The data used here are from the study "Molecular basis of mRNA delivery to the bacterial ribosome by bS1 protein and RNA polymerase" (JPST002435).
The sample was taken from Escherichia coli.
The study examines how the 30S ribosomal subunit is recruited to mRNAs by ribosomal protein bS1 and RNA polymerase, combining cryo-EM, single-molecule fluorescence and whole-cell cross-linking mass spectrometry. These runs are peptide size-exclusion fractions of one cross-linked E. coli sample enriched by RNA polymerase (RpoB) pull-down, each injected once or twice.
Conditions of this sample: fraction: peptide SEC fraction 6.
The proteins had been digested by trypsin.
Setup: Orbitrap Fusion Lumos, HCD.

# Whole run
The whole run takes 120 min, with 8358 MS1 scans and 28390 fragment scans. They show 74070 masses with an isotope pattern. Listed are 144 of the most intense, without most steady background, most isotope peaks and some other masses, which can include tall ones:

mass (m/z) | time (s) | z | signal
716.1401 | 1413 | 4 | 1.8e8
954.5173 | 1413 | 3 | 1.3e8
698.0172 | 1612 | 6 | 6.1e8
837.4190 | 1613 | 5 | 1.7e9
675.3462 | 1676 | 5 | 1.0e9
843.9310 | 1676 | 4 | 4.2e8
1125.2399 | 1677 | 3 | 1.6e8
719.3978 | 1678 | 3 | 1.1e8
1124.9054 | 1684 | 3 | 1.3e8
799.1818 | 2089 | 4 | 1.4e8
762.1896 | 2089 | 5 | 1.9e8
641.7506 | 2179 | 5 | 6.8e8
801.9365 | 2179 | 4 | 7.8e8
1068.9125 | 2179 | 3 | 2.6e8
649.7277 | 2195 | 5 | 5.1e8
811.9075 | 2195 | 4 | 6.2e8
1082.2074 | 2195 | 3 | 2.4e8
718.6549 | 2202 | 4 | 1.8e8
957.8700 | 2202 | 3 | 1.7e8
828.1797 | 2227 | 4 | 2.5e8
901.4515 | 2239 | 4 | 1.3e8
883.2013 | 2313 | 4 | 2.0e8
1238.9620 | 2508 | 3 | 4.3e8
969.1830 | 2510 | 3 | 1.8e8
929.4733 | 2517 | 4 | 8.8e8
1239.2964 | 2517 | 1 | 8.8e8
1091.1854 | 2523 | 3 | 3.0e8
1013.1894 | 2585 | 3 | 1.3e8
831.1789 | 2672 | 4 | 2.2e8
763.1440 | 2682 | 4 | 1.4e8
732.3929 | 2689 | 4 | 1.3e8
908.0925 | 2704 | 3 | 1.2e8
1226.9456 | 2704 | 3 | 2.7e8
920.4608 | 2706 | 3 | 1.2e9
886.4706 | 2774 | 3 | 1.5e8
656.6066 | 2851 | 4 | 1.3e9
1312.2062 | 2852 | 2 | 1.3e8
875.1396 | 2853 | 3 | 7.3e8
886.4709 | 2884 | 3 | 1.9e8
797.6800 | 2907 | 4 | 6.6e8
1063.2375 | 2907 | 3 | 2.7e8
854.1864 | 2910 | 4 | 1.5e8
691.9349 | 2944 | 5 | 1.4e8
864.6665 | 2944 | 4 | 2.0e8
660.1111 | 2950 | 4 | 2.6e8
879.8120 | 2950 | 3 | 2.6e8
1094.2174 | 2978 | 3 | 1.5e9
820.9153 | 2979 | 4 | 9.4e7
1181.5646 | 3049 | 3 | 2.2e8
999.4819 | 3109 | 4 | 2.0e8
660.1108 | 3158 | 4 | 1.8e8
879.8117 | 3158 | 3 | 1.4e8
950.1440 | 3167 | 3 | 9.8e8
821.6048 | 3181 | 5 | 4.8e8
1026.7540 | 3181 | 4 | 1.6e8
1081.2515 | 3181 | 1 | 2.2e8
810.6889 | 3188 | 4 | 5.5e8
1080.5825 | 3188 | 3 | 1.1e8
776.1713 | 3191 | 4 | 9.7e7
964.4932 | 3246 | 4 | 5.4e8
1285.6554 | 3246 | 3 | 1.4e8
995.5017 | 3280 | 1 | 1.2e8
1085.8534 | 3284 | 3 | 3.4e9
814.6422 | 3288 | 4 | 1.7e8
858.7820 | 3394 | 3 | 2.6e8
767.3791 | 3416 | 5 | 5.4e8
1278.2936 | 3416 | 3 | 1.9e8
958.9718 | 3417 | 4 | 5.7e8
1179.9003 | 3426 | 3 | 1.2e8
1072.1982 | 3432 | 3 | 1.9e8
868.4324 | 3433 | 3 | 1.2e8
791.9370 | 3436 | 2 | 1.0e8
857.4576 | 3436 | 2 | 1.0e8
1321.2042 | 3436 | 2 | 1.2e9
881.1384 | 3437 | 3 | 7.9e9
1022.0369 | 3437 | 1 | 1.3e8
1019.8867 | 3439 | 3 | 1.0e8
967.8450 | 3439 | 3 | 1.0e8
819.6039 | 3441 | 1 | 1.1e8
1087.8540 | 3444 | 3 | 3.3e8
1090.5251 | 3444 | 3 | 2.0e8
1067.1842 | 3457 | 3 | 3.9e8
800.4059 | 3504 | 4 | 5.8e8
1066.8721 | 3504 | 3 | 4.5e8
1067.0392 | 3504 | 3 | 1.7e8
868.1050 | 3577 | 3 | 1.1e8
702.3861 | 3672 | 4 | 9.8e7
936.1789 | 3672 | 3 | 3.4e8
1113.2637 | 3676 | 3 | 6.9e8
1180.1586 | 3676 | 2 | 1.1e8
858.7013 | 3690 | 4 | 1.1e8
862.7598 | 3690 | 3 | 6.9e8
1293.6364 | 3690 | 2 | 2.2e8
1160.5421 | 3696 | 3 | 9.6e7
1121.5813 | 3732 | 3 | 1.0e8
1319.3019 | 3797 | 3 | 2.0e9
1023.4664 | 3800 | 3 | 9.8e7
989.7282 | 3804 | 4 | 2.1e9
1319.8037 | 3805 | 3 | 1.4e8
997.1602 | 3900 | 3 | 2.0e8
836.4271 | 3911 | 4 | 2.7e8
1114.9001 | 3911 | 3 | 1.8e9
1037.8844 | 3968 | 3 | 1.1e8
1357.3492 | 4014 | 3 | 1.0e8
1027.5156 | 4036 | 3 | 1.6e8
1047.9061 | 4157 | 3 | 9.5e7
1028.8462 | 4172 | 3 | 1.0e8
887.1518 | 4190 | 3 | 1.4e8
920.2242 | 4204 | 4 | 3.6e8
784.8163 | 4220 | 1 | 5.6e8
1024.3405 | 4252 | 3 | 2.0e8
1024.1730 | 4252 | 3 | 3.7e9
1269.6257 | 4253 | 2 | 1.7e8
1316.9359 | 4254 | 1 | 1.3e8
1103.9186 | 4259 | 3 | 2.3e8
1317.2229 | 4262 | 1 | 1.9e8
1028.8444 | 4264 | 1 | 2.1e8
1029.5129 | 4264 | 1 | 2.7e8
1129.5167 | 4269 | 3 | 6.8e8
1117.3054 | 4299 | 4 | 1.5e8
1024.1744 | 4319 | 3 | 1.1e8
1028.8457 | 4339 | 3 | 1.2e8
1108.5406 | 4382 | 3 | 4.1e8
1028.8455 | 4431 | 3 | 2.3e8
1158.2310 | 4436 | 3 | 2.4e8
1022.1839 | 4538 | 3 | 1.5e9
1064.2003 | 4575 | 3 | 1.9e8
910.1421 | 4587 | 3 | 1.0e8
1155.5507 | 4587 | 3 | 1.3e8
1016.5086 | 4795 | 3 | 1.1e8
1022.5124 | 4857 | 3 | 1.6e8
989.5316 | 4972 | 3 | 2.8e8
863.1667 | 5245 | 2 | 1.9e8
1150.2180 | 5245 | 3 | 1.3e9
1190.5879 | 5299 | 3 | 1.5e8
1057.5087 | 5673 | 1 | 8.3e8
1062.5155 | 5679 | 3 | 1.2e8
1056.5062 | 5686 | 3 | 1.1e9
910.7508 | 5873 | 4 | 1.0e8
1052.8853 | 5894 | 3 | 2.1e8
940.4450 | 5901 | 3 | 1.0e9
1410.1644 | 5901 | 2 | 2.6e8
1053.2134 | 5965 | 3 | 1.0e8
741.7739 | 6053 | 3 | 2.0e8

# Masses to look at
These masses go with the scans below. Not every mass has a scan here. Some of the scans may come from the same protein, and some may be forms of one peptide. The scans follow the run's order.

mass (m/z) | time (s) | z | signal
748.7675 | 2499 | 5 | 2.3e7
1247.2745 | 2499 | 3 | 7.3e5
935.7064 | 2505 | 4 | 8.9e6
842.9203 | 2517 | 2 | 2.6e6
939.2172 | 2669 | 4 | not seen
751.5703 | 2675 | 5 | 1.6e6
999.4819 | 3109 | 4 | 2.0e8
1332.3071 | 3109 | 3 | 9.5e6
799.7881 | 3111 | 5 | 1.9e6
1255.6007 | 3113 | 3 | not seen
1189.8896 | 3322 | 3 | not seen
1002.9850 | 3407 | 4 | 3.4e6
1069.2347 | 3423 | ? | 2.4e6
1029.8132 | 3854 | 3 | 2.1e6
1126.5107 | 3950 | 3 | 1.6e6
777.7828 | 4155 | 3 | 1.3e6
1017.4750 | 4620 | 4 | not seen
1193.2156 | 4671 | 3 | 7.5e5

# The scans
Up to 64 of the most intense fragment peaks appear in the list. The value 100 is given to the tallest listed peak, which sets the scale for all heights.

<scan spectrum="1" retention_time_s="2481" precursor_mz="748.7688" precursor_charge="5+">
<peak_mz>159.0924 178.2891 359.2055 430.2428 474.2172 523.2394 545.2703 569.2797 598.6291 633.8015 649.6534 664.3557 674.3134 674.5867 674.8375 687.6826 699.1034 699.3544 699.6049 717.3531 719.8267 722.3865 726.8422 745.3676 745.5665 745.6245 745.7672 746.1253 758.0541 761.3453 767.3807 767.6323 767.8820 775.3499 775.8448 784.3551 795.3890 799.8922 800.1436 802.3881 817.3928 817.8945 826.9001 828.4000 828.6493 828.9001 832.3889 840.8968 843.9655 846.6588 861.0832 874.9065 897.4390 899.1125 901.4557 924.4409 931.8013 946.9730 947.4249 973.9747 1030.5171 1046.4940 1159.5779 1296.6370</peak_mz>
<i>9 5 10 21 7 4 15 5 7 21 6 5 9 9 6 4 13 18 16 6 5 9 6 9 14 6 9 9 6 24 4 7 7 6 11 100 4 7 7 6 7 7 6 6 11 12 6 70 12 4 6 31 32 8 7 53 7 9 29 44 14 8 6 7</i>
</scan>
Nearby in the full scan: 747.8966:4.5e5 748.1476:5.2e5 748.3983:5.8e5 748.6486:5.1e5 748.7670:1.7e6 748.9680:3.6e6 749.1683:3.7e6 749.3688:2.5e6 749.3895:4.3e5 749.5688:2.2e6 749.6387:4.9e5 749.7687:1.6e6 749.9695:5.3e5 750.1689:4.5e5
Assignment: QRLEHLC[+57.0215]EAEWDLLVVDEAHHLVWSEDAPSR (confidence 0.99)
Protein: RNA polymerase-associated protein RapA (rapA, P60241)
Assigned peaks:
immonium W	159.09
y3	359.21
y4	430.24
y8²⁺	474.22
b12³⁺	523.24
y5	545.27
b9²⁺	569.28
b14³⁺	598.63
b10²⁺	633.80
y17³⁺	649.65
b5	664.36
y6	674.31
y12²⁺	717.35
b11²⁺	726.84
p-NH3⁵⁺	745.37
p-NH3⁵⁺ 13C	745.57
p-NH3⁵⁺ 13C2	745.77
y7	761.35
b12-H2O²⁺	775.35
b12-NH3²⁺	775.84
b12²⁺	784.36
y14²⁺	817.39
y14²⁺ 13C	817.89
b13-NH3²⁺	832.39
b13²⁺	840.90
b21³⁺	861.08
y15²⁺	874.91
b14²⁺	897.44
y16²⁺	924.44
b23³⁺	931.80
b15²⁺	946.97
y8	947.42
y17²⁺	973.97
y18²⁺	1030.52
y9	1046.49
y10	1159.58
y11	1296.64

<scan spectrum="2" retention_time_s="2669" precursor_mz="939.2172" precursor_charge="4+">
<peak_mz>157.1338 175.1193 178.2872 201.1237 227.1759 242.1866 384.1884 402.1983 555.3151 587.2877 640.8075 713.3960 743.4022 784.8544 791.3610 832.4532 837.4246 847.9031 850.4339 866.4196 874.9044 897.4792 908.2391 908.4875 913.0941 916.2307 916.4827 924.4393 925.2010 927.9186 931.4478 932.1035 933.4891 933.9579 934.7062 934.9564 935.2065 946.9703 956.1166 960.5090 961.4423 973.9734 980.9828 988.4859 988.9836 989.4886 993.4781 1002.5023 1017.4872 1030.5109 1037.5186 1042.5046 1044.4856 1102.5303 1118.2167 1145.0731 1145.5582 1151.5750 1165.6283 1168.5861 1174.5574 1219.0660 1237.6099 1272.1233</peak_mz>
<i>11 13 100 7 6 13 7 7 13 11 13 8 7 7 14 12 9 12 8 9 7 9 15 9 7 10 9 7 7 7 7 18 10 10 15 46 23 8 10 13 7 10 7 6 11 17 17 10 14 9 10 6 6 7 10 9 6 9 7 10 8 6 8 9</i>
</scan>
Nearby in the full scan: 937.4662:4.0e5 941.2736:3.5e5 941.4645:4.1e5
Assignment: QRLE[+14.0157]HLC[+57.0215]EAEWDLLVVDEAHHLVWSEDAPSR (confidence 0.15); else QRLEHLC[+57.0215]E[+14.0157]AEWDLLVVDEAHHLVWSEDAPSR (confidence 0.10); else QRLEHLC[+57.0215]EAE[+14.0157]WDLLVVDEAHHLVWSEDAPSR (confidence 0.05); else QR[+14.0157]LEHLC[+57.0215]EAEWDLLVVDEAHHLVWSEDAPSR (confidence 0.05)
Protein: RNA polymerase-associated protein RapA (rapA, P60241), if the peptide is right
Assigned peaks (top candidate):
y1	175.12
b10²⁺	640.81
b12²⁺	791.36
b13²⁺	847.90
y15²⁺	874.90
y16²⁺	924.44
p-H2O⁴⁺	934.71
p-NH3⁴⁺	934.96
p-NH3⁴⁺ 13C	935.21
y17²⁺	973.97
y18²⁺	1030.51
b9	1151.58
y21²⁺	1237.61

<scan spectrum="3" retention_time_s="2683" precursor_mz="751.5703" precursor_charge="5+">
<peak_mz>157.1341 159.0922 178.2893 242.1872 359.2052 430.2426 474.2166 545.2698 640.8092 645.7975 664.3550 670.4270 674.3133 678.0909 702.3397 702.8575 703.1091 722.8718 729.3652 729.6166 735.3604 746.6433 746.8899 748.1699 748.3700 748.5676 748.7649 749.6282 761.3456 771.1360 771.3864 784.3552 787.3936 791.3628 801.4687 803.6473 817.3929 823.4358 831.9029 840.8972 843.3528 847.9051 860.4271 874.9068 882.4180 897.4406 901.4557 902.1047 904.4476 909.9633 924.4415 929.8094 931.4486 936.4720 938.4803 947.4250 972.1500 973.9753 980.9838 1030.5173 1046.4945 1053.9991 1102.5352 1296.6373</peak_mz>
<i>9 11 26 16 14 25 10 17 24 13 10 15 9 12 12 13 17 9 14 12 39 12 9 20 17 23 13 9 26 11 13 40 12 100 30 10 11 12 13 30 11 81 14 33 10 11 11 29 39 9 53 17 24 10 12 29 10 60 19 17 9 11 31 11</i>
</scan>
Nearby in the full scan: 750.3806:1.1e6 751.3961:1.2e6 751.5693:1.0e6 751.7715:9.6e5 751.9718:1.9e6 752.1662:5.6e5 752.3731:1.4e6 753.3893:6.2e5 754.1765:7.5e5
Assignment: QRLEHLC[+57.0215]E[+14.0157]AEWDLLVVDEAHHLVWSEDAPSR (confidence 0.40); else QRLEHLC[+57.0215]EAE[+14.0157]WDLLVVDEAHHLVWSEDAPSR (confidence 0.40)
Protein: RNA polymerase-associated protein RapA (rapA, P60241), if the peptide is right
Assigned peaks (top candidate):
immonium W	159.09
y3	359.21
y4	430.24
y8²⁺	474.22
y5	545.27
b10²⁺	640.81
b5	664.36
y6	674.31
p-NH3⁵⁺	748.17
p-NH3⁵⁺ 13C	748.37
p-NH3⁵⁺ 13C2	748.57
p-NH3⁵⁺ 13C3	748.76
y7	761.35
b12²⁺	791.36
y14²⁺	817.39
b13²⁺	847.91
y15²⁺	874.91
b14²⁺	904.45
y16²⁺	924.44
b23³⁺	936.47
y8	947.43
y17²⁺	973.98
y18²⁺	1030.52
y9	1046.49
y11	1296.64

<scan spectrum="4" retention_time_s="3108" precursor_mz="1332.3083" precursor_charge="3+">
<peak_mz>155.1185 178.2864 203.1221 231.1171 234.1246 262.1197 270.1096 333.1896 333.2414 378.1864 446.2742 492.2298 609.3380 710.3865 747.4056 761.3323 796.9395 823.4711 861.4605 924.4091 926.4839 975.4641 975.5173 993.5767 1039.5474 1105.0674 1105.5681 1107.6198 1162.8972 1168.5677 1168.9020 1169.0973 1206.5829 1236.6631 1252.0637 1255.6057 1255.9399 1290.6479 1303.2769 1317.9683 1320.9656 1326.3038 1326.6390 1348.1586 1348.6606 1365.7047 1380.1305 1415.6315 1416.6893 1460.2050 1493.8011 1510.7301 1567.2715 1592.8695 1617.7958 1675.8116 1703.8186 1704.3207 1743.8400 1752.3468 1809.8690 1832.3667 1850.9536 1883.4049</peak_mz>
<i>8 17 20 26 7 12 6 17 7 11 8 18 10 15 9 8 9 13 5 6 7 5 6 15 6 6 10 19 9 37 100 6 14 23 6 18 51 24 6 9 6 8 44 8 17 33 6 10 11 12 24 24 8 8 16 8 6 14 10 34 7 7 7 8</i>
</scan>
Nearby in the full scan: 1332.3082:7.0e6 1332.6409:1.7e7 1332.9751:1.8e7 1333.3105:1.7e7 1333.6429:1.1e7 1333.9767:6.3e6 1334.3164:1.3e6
Assignment: VMFNPGDTITSHDGWQMQVEEVKEENGLLTYIGTR (confidence 0.99)
Protein: RNA polymerase-associated protein RapA (rapA, P60241)
Assigned peaks:
a2	203.12
b2	231.12
internal FN-CO	234.12
internal FN	262.12
internal PGD	270.11
y3	333.19
b3	378.19
y4	446.27
b4	492.23
y5	609.34
y6	710.39
y13²⁺	747.41
b7	761.33
y14²⁺	796.94
y7	823.47
y15²⁺	861.46
b9	975.46
y17²⁺	975.52
y9	993.58
y18²⁺	1039.55
y19²⁺	1105.07
y19²⁺ 13C	1105.57
y10	1107.62
y20²⁺	1169.10
y32³⁺	1206.58
y11	1236.66
y33³⁺	1255.61
y33³⁺ 13C	1255.94
y22²⁺	1290.65
p-H2O³⁺	1326.30
p-NH3³⁺	1326.64
y23²⁺	1348.16
y23²⁺ 13C	1348.66
y12	1365.70
b24²⁺	1380.13
b13	1415.63
y24²⁺	1416.69
y25²⁺	1460.21
y13	1493.80
y26²⁺	1510.73
y27²⁺	1567.27
y14	1592.87
y28²⁺	1617.80
y30²⁺	1703.82
y30²⁺ 13C	1704.32
y31-NH3²⁺	1743.84
y31²⁺	1752.35
y16	1850.95

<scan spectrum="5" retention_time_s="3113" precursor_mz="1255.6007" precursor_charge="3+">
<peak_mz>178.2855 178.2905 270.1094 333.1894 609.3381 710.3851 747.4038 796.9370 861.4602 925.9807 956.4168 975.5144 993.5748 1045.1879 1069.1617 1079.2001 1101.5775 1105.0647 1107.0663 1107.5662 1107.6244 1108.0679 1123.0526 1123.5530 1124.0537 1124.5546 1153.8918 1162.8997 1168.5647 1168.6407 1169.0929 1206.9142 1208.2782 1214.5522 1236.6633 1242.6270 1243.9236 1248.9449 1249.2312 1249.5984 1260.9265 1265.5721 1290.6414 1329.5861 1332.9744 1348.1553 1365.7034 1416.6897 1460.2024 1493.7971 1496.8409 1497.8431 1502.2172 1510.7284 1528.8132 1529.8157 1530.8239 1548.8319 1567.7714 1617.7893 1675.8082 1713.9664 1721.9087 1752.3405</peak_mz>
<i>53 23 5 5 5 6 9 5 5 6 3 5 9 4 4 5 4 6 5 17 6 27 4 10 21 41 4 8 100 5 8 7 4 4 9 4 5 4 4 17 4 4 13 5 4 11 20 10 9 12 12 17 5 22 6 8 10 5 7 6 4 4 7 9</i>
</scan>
Compared with scan 4, this peptide measures about 230.12 Da lighter. The peaks in common include that scan's y20²⁺, y22²⁺, y23²⁺, y24²⁺, y25²⁺, y26²⁺, y28²⁺ and y31²⁺.
Assignment: FNPGDTITSHDGWQMQVEEVKEENGLLTYIGTR (confidence 0.99)
Protein: RNA polymerase-associated protein RapA (rapA, P60241)
Assigned peaks:
internal PGD	270.11
y3	333.19
y5	609.34
y6	710.39
y13²⁺	747.40
y14²⁺	796.94
y15²⁺	861.46
y16²⁺	925.98
y17²⁺	975.51
y9	993.57
y19²⁺	1105.06
y10	1107.62
y31³⁺	1168.56
y20²⁺	1169.09
y11	1236.66
p-H2O³⁺	1249.60
y22²⁺	1290.64
b23²⁺	1329.59
y23²⁺	1348.16
y12	1365.70
y24²⁺	1416.69
y25²⁺	1460.20
y13	1493.80
y26-NH3²⁺	1502.22
y26²⁺	1510.73
y28²⁺	1617.79
y15	1721.91
y31²⁺	1752.34

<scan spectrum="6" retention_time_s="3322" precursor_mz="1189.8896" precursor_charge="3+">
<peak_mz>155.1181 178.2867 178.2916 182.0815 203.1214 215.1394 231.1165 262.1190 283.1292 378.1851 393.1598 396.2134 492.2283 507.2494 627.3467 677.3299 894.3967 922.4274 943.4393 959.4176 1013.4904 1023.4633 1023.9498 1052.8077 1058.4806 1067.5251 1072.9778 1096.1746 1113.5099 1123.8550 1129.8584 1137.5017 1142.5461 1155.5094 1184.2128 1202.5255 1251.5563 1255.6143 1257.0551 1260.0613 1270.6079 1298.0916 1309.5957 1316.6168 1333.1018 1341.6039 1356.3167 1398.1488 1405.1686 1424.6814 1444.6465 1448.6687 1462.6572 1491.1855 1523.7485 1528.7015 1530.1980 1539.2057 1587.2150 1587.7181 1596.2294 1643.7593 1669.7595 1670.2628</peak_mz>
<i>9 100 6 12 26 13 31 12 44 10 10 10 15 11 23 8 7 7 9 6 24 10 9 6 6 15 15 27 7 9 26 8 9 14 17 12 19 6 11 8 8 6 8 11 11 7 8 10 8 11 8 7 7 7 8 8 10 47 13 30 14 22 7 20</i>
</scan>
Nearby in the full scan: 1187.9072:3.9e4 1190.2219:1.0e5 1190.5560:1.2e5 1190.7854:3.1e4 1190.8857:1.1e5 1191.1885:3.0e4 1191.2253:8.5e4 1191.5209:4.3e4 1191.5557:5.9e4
Relative to scan 4, this peptide measures about 427.26 Da lighter. The peaks in common include scan 4's b2, b3 and b4. Shifted by that mass: that scan's y5 to 182.08 (y1 here), y6 to 283.13 (y2 here), y7 to 396.21 (y3 here).
Assignment: VMFNPGDTITSHDGWQMQVEEVKEENGLLTY (confidence 0.90)
Protein: RNA polymerase-associated protein RapA (rapA, P60241)
Assigned peaks:
y1	182.08
a2	203.12
b2	231.12
y2	283.13
b3	378.19
internal MFN	393.16
y3	396.21
b4	492.23
b17²⁺	959.42
b19²⁺	1072.98
b20²⁺	1137.50
p-NH3³⁺	1184.21
b22²⁺	1251.56
b25²⁺	1444.65
y28-NH3²⁺	1587.22
y28-NH3²⁺ 13C	1587.72

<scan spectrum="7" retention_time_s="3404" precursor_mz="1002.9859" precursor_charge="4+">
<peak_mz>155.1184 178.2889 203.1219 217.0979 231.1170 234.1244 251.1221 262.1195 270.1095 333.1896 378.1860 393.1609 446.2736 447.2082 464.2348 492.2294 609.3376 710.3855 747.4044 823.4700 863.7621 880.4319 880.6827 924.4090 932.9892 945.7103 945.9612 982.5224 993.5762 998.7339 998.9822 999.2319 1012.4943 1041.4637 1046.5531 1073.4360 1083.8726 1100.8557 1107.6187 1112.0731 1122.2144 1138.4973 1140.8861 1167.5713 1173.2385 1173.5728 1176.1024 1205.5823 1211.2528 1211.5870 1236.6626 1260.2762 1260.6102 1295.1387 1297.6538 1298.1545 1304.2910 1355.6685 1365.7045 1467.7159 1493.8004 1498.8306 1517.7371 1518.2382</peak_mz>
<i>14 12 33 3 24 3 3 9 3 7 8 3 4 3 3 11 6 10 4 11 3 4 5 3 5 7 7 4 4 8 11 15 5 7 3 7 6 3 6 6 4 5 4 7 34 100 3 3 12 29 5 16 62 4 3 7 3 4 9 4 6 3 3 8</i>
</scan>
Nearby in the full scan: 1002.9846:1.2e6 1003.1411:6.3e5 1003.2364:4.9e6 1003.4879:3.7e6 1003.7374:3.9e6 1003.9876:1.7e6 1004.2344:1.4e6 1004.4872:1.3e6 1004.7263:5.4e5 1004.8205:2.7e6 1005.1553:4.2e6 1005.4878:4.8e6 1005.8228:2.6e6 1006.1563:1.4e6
Assignment: VMFNPGDTITSHDGWQMQVEE[+14.0157]VKEENGLLTYIGTR (confidence 0.45); else VMFNPGDTITSHDGWQMQVE[+14.0157]EVKEENGLLTYIGTR (confidence 0.45)
Protein: RNA polymerase-associated protein RapA (rapA, P60241)
Assigned peaks (top candidate):
a2	203.12
b2	231.12
internal FN-CO	234.12
internal FN	262.12
internal PGD	270.11
y3	333.19
b3	378.19
internal MFN	393.16
y4	446.27
a4	464.23
b4	492.23
y5	609.34
y6	710.39
y13²⁺	747.40
y7	823.47
y16²⁺	932.99
y17²⁺	982.52
y9	993.58
p-NH3⁴⁺	998.73
p-NH3⁴⁺ 13C	998.98
p-NH3⁴⁺ 13C2	999.23
y18²⁺	1046.55
y10	1107.62
y19²⁺	1112.07
y30³⁺	1140.89
y31³⁺	1173.24
y31³⁺ 13C	1173.57
y20²⁺	1176.10
y32³⁺	1211.25
y32³⁺ 13C	1211.59
y11	1236.66
y33³⁺	1260.28
y33³⁺ 13C	1260.61
y22²⁺	1297.65
y22²⁺ 13C	1298.15
y12	1365.70
y13	1493.80
y26²⁺	1517.74
y26²⁺ 13C	1518.24

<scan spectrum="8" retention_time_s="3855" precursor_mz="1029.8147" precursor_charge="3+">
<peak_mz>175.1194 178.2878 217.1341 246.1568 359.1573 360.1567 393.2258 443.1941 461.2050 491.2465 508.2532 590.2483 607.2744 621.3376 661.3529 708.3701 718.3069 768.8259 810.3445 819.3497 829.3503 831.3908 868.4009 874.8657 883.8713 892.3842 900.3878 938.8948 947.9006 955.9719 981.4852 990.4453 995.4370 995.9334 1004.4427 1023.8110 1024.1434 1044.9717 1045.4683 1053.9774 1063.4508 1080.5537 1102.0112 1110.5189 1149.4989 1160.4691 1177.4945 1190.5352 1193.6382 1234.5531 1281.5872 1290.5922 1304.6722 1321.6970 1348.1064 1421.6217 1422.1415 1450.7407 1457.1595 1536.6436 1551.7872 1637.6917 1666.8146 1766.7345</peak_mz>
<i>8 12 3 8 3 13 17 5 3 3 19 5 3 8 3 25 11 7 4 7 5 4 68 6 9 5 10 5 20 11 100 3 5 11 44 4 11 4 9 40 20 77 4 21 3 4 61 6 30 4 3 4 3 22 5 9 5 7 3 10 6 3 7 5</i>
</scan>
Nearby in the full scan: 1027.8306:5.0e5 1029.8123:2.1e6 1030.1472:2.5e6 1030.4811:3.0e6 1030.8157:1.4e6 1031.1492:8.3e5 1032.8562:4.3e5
Assignment: YAE[+14.0157]AQHDAYNPFDTEQLVIC[+57.0215]SLDFAR (confidence 0.80)
Protein: RNA polymerase-associated protein RapA (rapA, P60241), if the peptide is right
Assigned peaks:
y1	175.12
y2	246.16
internal TEQ	359.16
b3-H2O	360.16
y3	393.23
internal PFDT	461.21
y8²⁺	491.25
y4	508.25
internal PFDTE	590.25
y5	621.34
y11²⁺	661.35
y6	708.37
internal PFDTEQ	718.31
b13²⁺	768.83
b14-H2O²⁺	810.34
b14²⁺	819.35
b7	829.35
y7	868.40
b15-H2O²⁺	874.87
b15²⁺	883.87
b8	900.39
b16-H2O²⁺	938.89
b16²⁺	947.90
y16²⁺	955.97
y8	981.49
b17-H2O²⁺	995.44
b17-NH3²⁺	995.93
b17²⁺	1004.44
p-H2O³⁺	1023.81
p-NH3³⁺	1024.14
b18-H2O²⁺	1044.97
b18-NH3²⁺	1045.47
b18²⁺	1053.98
b9	1063.45
y9	1080.55
b19-NH3²⁺	1102.01
b19²⁺	1110.52
a10	1149.50
b10-NH3	1160.47
b10	1177.49
b20²⁺	1190.54
y10	1193.64
b22-H2O²⁺	1281.59
b22²⁺	1290.59
y11-NH3	1304.67
y11	1321.70
b23²⁺	1348.11
b12	1421.62
y12	1450.74
b25²⁺	1457.16
b13	1536.64
y13	1551.79
b14	1637.69
y14	1666.81
b15	1766.73

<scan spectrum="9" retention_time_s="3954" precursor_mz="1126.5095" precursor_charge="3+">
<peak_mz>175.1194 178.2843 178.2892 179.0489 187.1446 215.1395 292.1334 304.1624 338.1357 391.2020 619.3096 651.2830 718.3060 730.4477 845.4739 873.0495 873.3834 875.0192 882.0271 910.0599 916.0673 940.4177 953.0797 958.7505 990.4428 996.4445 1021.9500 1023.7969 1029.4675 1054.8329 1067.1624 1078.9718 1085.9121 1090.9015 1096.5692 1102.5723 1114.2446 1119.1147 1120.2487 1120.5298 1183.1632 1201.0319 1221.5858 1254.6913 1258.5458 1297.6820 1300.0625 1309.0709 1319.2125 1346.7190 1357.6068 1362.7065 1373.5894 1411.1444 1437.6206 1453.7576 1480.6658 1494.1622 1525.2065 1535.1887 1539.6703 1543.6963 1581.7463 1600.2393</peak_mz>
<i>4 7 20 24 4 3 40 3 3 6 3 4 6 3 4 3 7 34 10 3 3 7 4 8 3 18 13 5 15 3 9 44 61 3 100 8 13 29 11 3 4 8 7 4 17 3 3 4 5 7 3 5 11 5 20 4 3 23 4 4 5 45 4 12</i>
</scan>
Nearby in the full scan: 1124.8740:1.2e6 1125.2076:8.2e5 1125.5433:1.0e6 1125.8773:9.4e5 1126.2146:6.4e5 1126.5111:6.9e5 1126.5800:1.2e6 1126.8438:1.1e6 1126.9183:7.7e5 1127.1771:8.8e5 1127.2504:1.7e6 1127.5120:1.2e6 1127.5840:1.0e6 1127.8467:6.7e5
Assignment: FALFDDERYAEAQHDAYNPFDTEQLVIC[+57.0215] (confidence 0.90)
Protein: RNA polymerase-associated protein RapA (rapA, P60241)
Assigned peaks:
y1	179.05
y2	292.13
y3	391.20
internal PFDTEQ	718.31
b16²⁺	940.42
b17²⁺	1021.95
b18²⁺	1078.97
b20²⁺	1201.03
y10	1221.59
b21²⁺	1258.55
b22-H2O²⁺	1300.06
b22²⁺	1309.07
b11	1357.61
b23²⁺	1373.59
b24²⁺	1437.62
b25²⁺	1494.16
b26-NH3²⁺	1535.19
b13-NH3	1539.67
b26²⁺	1543.70
b27²⁺	1600.24

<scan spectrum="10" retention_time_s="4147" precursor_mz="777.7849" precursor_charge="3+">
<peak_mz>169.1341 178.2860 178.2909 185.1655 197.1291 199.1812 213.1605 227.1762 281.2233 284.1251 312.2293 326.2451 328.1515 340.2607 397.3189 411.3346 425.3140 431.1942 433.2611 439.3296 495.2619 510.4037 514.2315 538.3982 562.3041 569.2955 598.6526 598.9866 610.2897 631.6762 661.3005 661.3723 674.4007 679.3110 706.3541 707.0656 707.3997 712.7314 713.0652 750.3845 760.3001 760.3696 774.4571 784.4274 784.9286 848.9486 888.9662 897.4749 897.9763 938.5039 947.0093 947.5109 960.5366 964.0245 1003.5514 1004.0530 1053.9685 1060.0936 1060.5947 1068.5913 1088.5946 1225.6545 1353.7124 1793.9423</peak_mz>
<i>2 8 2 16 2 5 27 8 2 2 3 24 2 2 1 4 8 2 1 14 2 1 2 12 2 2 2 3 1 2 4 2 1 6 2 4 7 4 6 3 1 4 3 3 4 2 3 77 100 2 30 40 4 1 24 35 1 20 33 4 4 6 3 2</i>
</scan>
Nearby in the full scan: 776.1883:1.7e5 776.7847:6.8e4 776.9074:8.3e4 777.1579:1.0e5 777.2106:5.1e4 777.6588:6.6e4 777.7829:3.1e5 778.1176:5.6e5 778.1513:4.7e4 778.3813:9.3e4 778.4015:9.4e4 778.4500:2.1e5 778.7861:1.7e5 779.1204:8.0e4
Assignment: VLIIVPETLQHQWLVEMLR[+14.0157] (confidence 0.45); else VLIIVPETLQHQWLVE[+14.0157]MLR (confidence 0.40)
Protein: RNA polymerase-associated protein RapA (rapA, P60241)
Assigned peaks (top candidate):
internal VP-CO	169.13
a2	185.17
internal VP	197.13
internal LI-CO	199.18
b2	213.16
internal LI	227.18
b3	326.25
internal PET	328.15
internal LII	340.26
a4	411.33
y3	433.26
b4	439.33
a5	510.40
b5	538.40
y4	562.30
internal PETLQ	569.30
y5	661.37
internal PETLQH	706.35
y17³⁺	707.07
y17³⁺ 13C	707.40
y6	774.46
y12²⁺	784.43
y12²⁺ 13C	784.93
y13²⁺	848.95
y14-NH3²⁺	888.97
y14²⁺	897.47
y14²⁺ 13C	897.98
y15-NH3²⁺	938.50
y15²⁺	947.01
y15²⁺ 13C	947.51
y7	960.54
y16²⁺	1003.55
y16²⁺ 13C	1004.05
y17²⁺	1060.09
y17²⁺ 13C	1060.59
y8	1088.59
y9	1225.65
y10	1353.71
y14	1793.94

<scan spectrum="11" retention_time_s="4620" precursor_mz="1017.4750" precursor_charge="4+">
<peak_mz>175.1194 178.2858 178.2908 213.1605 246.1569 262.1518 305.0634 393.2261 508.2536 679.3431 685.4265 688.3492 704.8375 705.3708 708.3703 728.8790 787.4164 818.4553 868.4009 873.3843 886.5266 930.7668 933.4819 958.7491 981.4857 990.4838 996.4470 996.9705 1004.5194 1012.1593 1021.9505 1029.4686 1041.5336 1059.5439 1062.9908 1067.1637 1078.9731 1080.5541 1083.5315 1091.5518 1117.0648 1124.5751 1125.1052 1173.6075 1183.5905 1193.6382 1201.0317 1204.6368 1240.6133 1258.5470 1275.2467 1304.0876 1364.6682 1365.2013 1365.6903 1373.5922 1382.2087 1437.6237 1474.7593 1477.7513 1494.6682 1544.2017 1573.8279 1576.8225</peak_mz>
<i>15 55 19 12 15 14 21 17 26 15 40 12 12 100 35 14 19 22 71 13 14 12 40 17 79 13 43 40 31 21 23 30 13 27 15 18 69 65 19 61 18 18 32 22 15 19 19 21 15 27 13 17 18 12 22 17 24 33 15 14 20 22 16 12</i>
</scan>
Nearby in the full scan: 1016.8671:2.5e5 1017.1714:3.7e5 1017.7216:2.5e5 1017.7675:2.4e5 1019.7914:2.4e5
Relative to scan 9, the neutral mass is about 689.36 Da heavier. Recurring here: that scan's b17²⁺, b18²⁺, b20²⁺, b21²⁺, b23²⁺ and b24²⁺. Shifted by that mass: scan 9's y1 to 868.40 (y7 here), y2 to 981.49 (y8 here), y3 to 1080.55 (y9 here).
Assignment: FALFDDERYAEAQHDAYNPFDTEQLVIC[+57.0215]SLDFAR (confidence 0.90)
Protein: RNA polymerase-associated protein RapA (rapA, P60241)
Assigned peaks:
y1	175.12
y2	246.16
y3	393.23
y4	508.25
y6	708.37
y7	868.40
b24³⁺	958.75
y8	981.49
b25³⁺	996.45
b17²⁺	1021.95
b26³⁺	1029.47
b27³⁺	1067.16
b18²⁺	1078.97
y9	1080.55
y10	1193.64
b20²⁺	1201.03
b21²⁺	1258.55
b23²⁺	1373.59
b24²⁺	1437.62

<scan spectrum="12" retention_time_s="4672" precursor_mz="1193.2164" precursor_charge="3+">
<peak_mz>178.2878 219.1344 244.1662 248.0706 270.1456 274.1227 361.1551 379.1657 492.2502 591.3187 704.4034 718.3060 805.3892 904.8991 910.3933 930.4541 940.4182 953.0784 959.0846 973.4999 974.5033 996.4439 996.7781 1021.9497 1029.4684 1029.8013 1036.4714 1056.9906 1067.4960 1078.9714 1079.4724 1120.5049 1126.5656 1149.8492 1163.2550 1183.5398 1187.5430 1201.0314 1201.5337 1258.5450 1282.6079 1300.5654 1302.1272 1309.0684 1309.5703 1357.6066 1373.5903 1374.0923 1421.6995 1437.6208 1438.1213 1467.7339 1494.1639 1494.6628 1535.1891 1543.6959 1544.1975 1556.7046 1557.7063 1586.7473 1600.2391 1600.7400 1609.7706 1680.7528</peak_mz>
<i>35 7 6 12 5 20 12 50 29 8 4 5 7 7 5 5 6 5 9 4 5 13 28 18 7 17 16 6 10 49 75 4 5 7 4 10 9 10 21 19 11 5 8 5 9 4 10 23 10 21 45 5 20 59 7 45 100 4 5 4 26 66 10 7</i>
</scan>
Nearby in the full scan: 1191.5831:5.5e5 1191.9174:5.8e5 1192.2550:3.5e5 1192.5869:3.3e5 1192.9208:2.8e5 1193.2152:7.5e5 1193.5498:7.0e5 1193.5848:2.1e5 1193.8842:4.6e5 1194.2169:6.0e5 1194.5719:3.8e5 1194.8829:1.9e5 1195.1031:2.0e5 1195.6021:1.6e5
Against scan 9, this peptide measures about 200.12 Da heavier. Recurring here: that scan's b20²⁺, b21²⁺, b22²⁺, b23²⁺, b24²⁺, b25²⁺, b26²⁺ and b27²⁺. Shifted by that mass: that scan's y1 to 379.17 (y3 here), y2 to 492.25 (y4 here), y3 to 591.32 (y5 here), y10 to 1421.70 (y12 here).
Assignment: FALFDDERYAEAQHDAYNPFDTEQLVIC[+57.0215]SL (confidence 0.99)
Protein: RNA polymerase-associated protein RapA (rapA, P60241)
Assigned peaks:
y2	219.13
y3-H2O	361.16
y3	379.17
y4	492.25
y5	591.32
y6	704.40
internal PFDTEQ	718.31
b15²⁺	904.90
b16²⁺	940.42
b17²⁺	1021.95
b18²⁺	1078.97
b18²⁺ 13C	1079.47
y28³⁺	1120.50
p-NH3³⁺	1187.54
b20²⁺	1201.03
b20²⁺ 13C	1201.53
b21²⁺	1258.55
b22-NH3²⁺	1300.57
b22²⁺	1309.07
b22²⁺ 13C	1309.57
b11	1357.61
b23²⁺	1373.59
b23²⁺ 13C	1374.09
y12	1421.70
b24²⁺	1437.62
b24²⁺ 13C	1438.12
b25²⁺	1494.16
b25²⁺ 13C	1494.66
b26-NH3²⁺	1535.19
b26²⁺	1543.70
b26²⁺ 13C	1544.20
b13	1556.70
b13 13C	1557.71
b27²⁺	1600.24
b27²⁺ 13C	1600.74

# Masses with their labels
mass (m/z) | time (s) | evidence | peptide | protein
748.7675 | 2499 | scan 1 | QRLEHLC[+57.0215]EAEWDLLVVDEAHHLVWSEDAPSR | rapA
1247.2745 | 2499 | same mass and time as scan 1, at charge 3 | QRLEHLC[+57.0215]EAEWDLLVVDEAHHLVWSEDAPSR | rapA
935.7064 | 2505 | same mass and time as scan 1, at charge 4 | QRLEHLC[+57.0215]EAEWDLLVVDEAHHLVWSEDAPSR | rapA
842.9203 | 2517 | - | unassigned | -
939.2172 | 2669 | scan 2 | QRLE[+14.0157]HLC[+57.0215]EAEWDLLVVDEAHHLVWSEDAPSR (only a guess) | rapA, if the peptide is right
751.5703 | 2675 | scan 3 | QRLEHLC[+57.0215]E[+14.0157]AEWDLLVVDEAHHLVWSEDAPSR (only a guess) | rapA, if the peptide is right
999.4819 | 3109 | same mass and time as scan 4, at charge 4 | VMFNPGDTITSHDGWQMQVEEVKEENGLLTYIGTR | rapA
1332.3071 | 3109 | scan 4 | VMFNPGDTITSHDGWQMQVEEVKEENGLLTYIGTR | rapA
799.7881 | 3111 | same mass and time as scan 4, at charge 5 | VMFNPGDTITSHDGWQMQVEEVKEENGLLTYIGTR | rapA
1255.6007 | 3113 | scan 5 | FNPGDTITSHDGWQMQVEEVKEENGLLTYIGTR | rapA
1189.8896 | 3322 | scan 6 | VMFNPGDTITSHDGWQMQVEEVKEENGLLTY | rapA
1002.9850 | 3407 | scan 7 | VMFNPGDTITSHDGWQMQVEE[+14.0157]VKEENGLLTYIGTR (site uncertain) | rapA
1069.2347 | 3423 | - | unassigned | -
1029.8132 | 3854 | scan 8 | YAE[+14.0157]AQHDAYNPFDTEQLVIC[+57.0215]SLDFAR (uncertain) | rapA, if the peptide is right
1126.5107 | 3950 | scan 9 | FALFDDERYAEAQHDAYNPFDTEQLVIC[+57.0215] | rapA
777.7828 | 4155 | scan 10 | VLIIVPETLQHQWLVEMLR[+14.0157] (site uncertain) | rapA
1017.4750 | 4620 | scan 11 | FALFDDERYAEAQHDAYNPFDTEQLVIC[+57.0215]SLDFAR | rapA
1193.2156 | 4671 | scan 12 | FALFDDERYAEAQHDAYNPFDTEQLVIC[+57.0215]SL | rapA

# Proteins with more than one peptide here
- Scans 1, 4, 5, 6, 7, 9, 10, 11 and 12: 8 peptides of RNA polymerase-associated protein RapA (rapA, P60241). These scans cover residues 53-87, 203-221, 227-260 and 264-294 of its 968 residues. Scans 2, 3 and 8 may belong here too.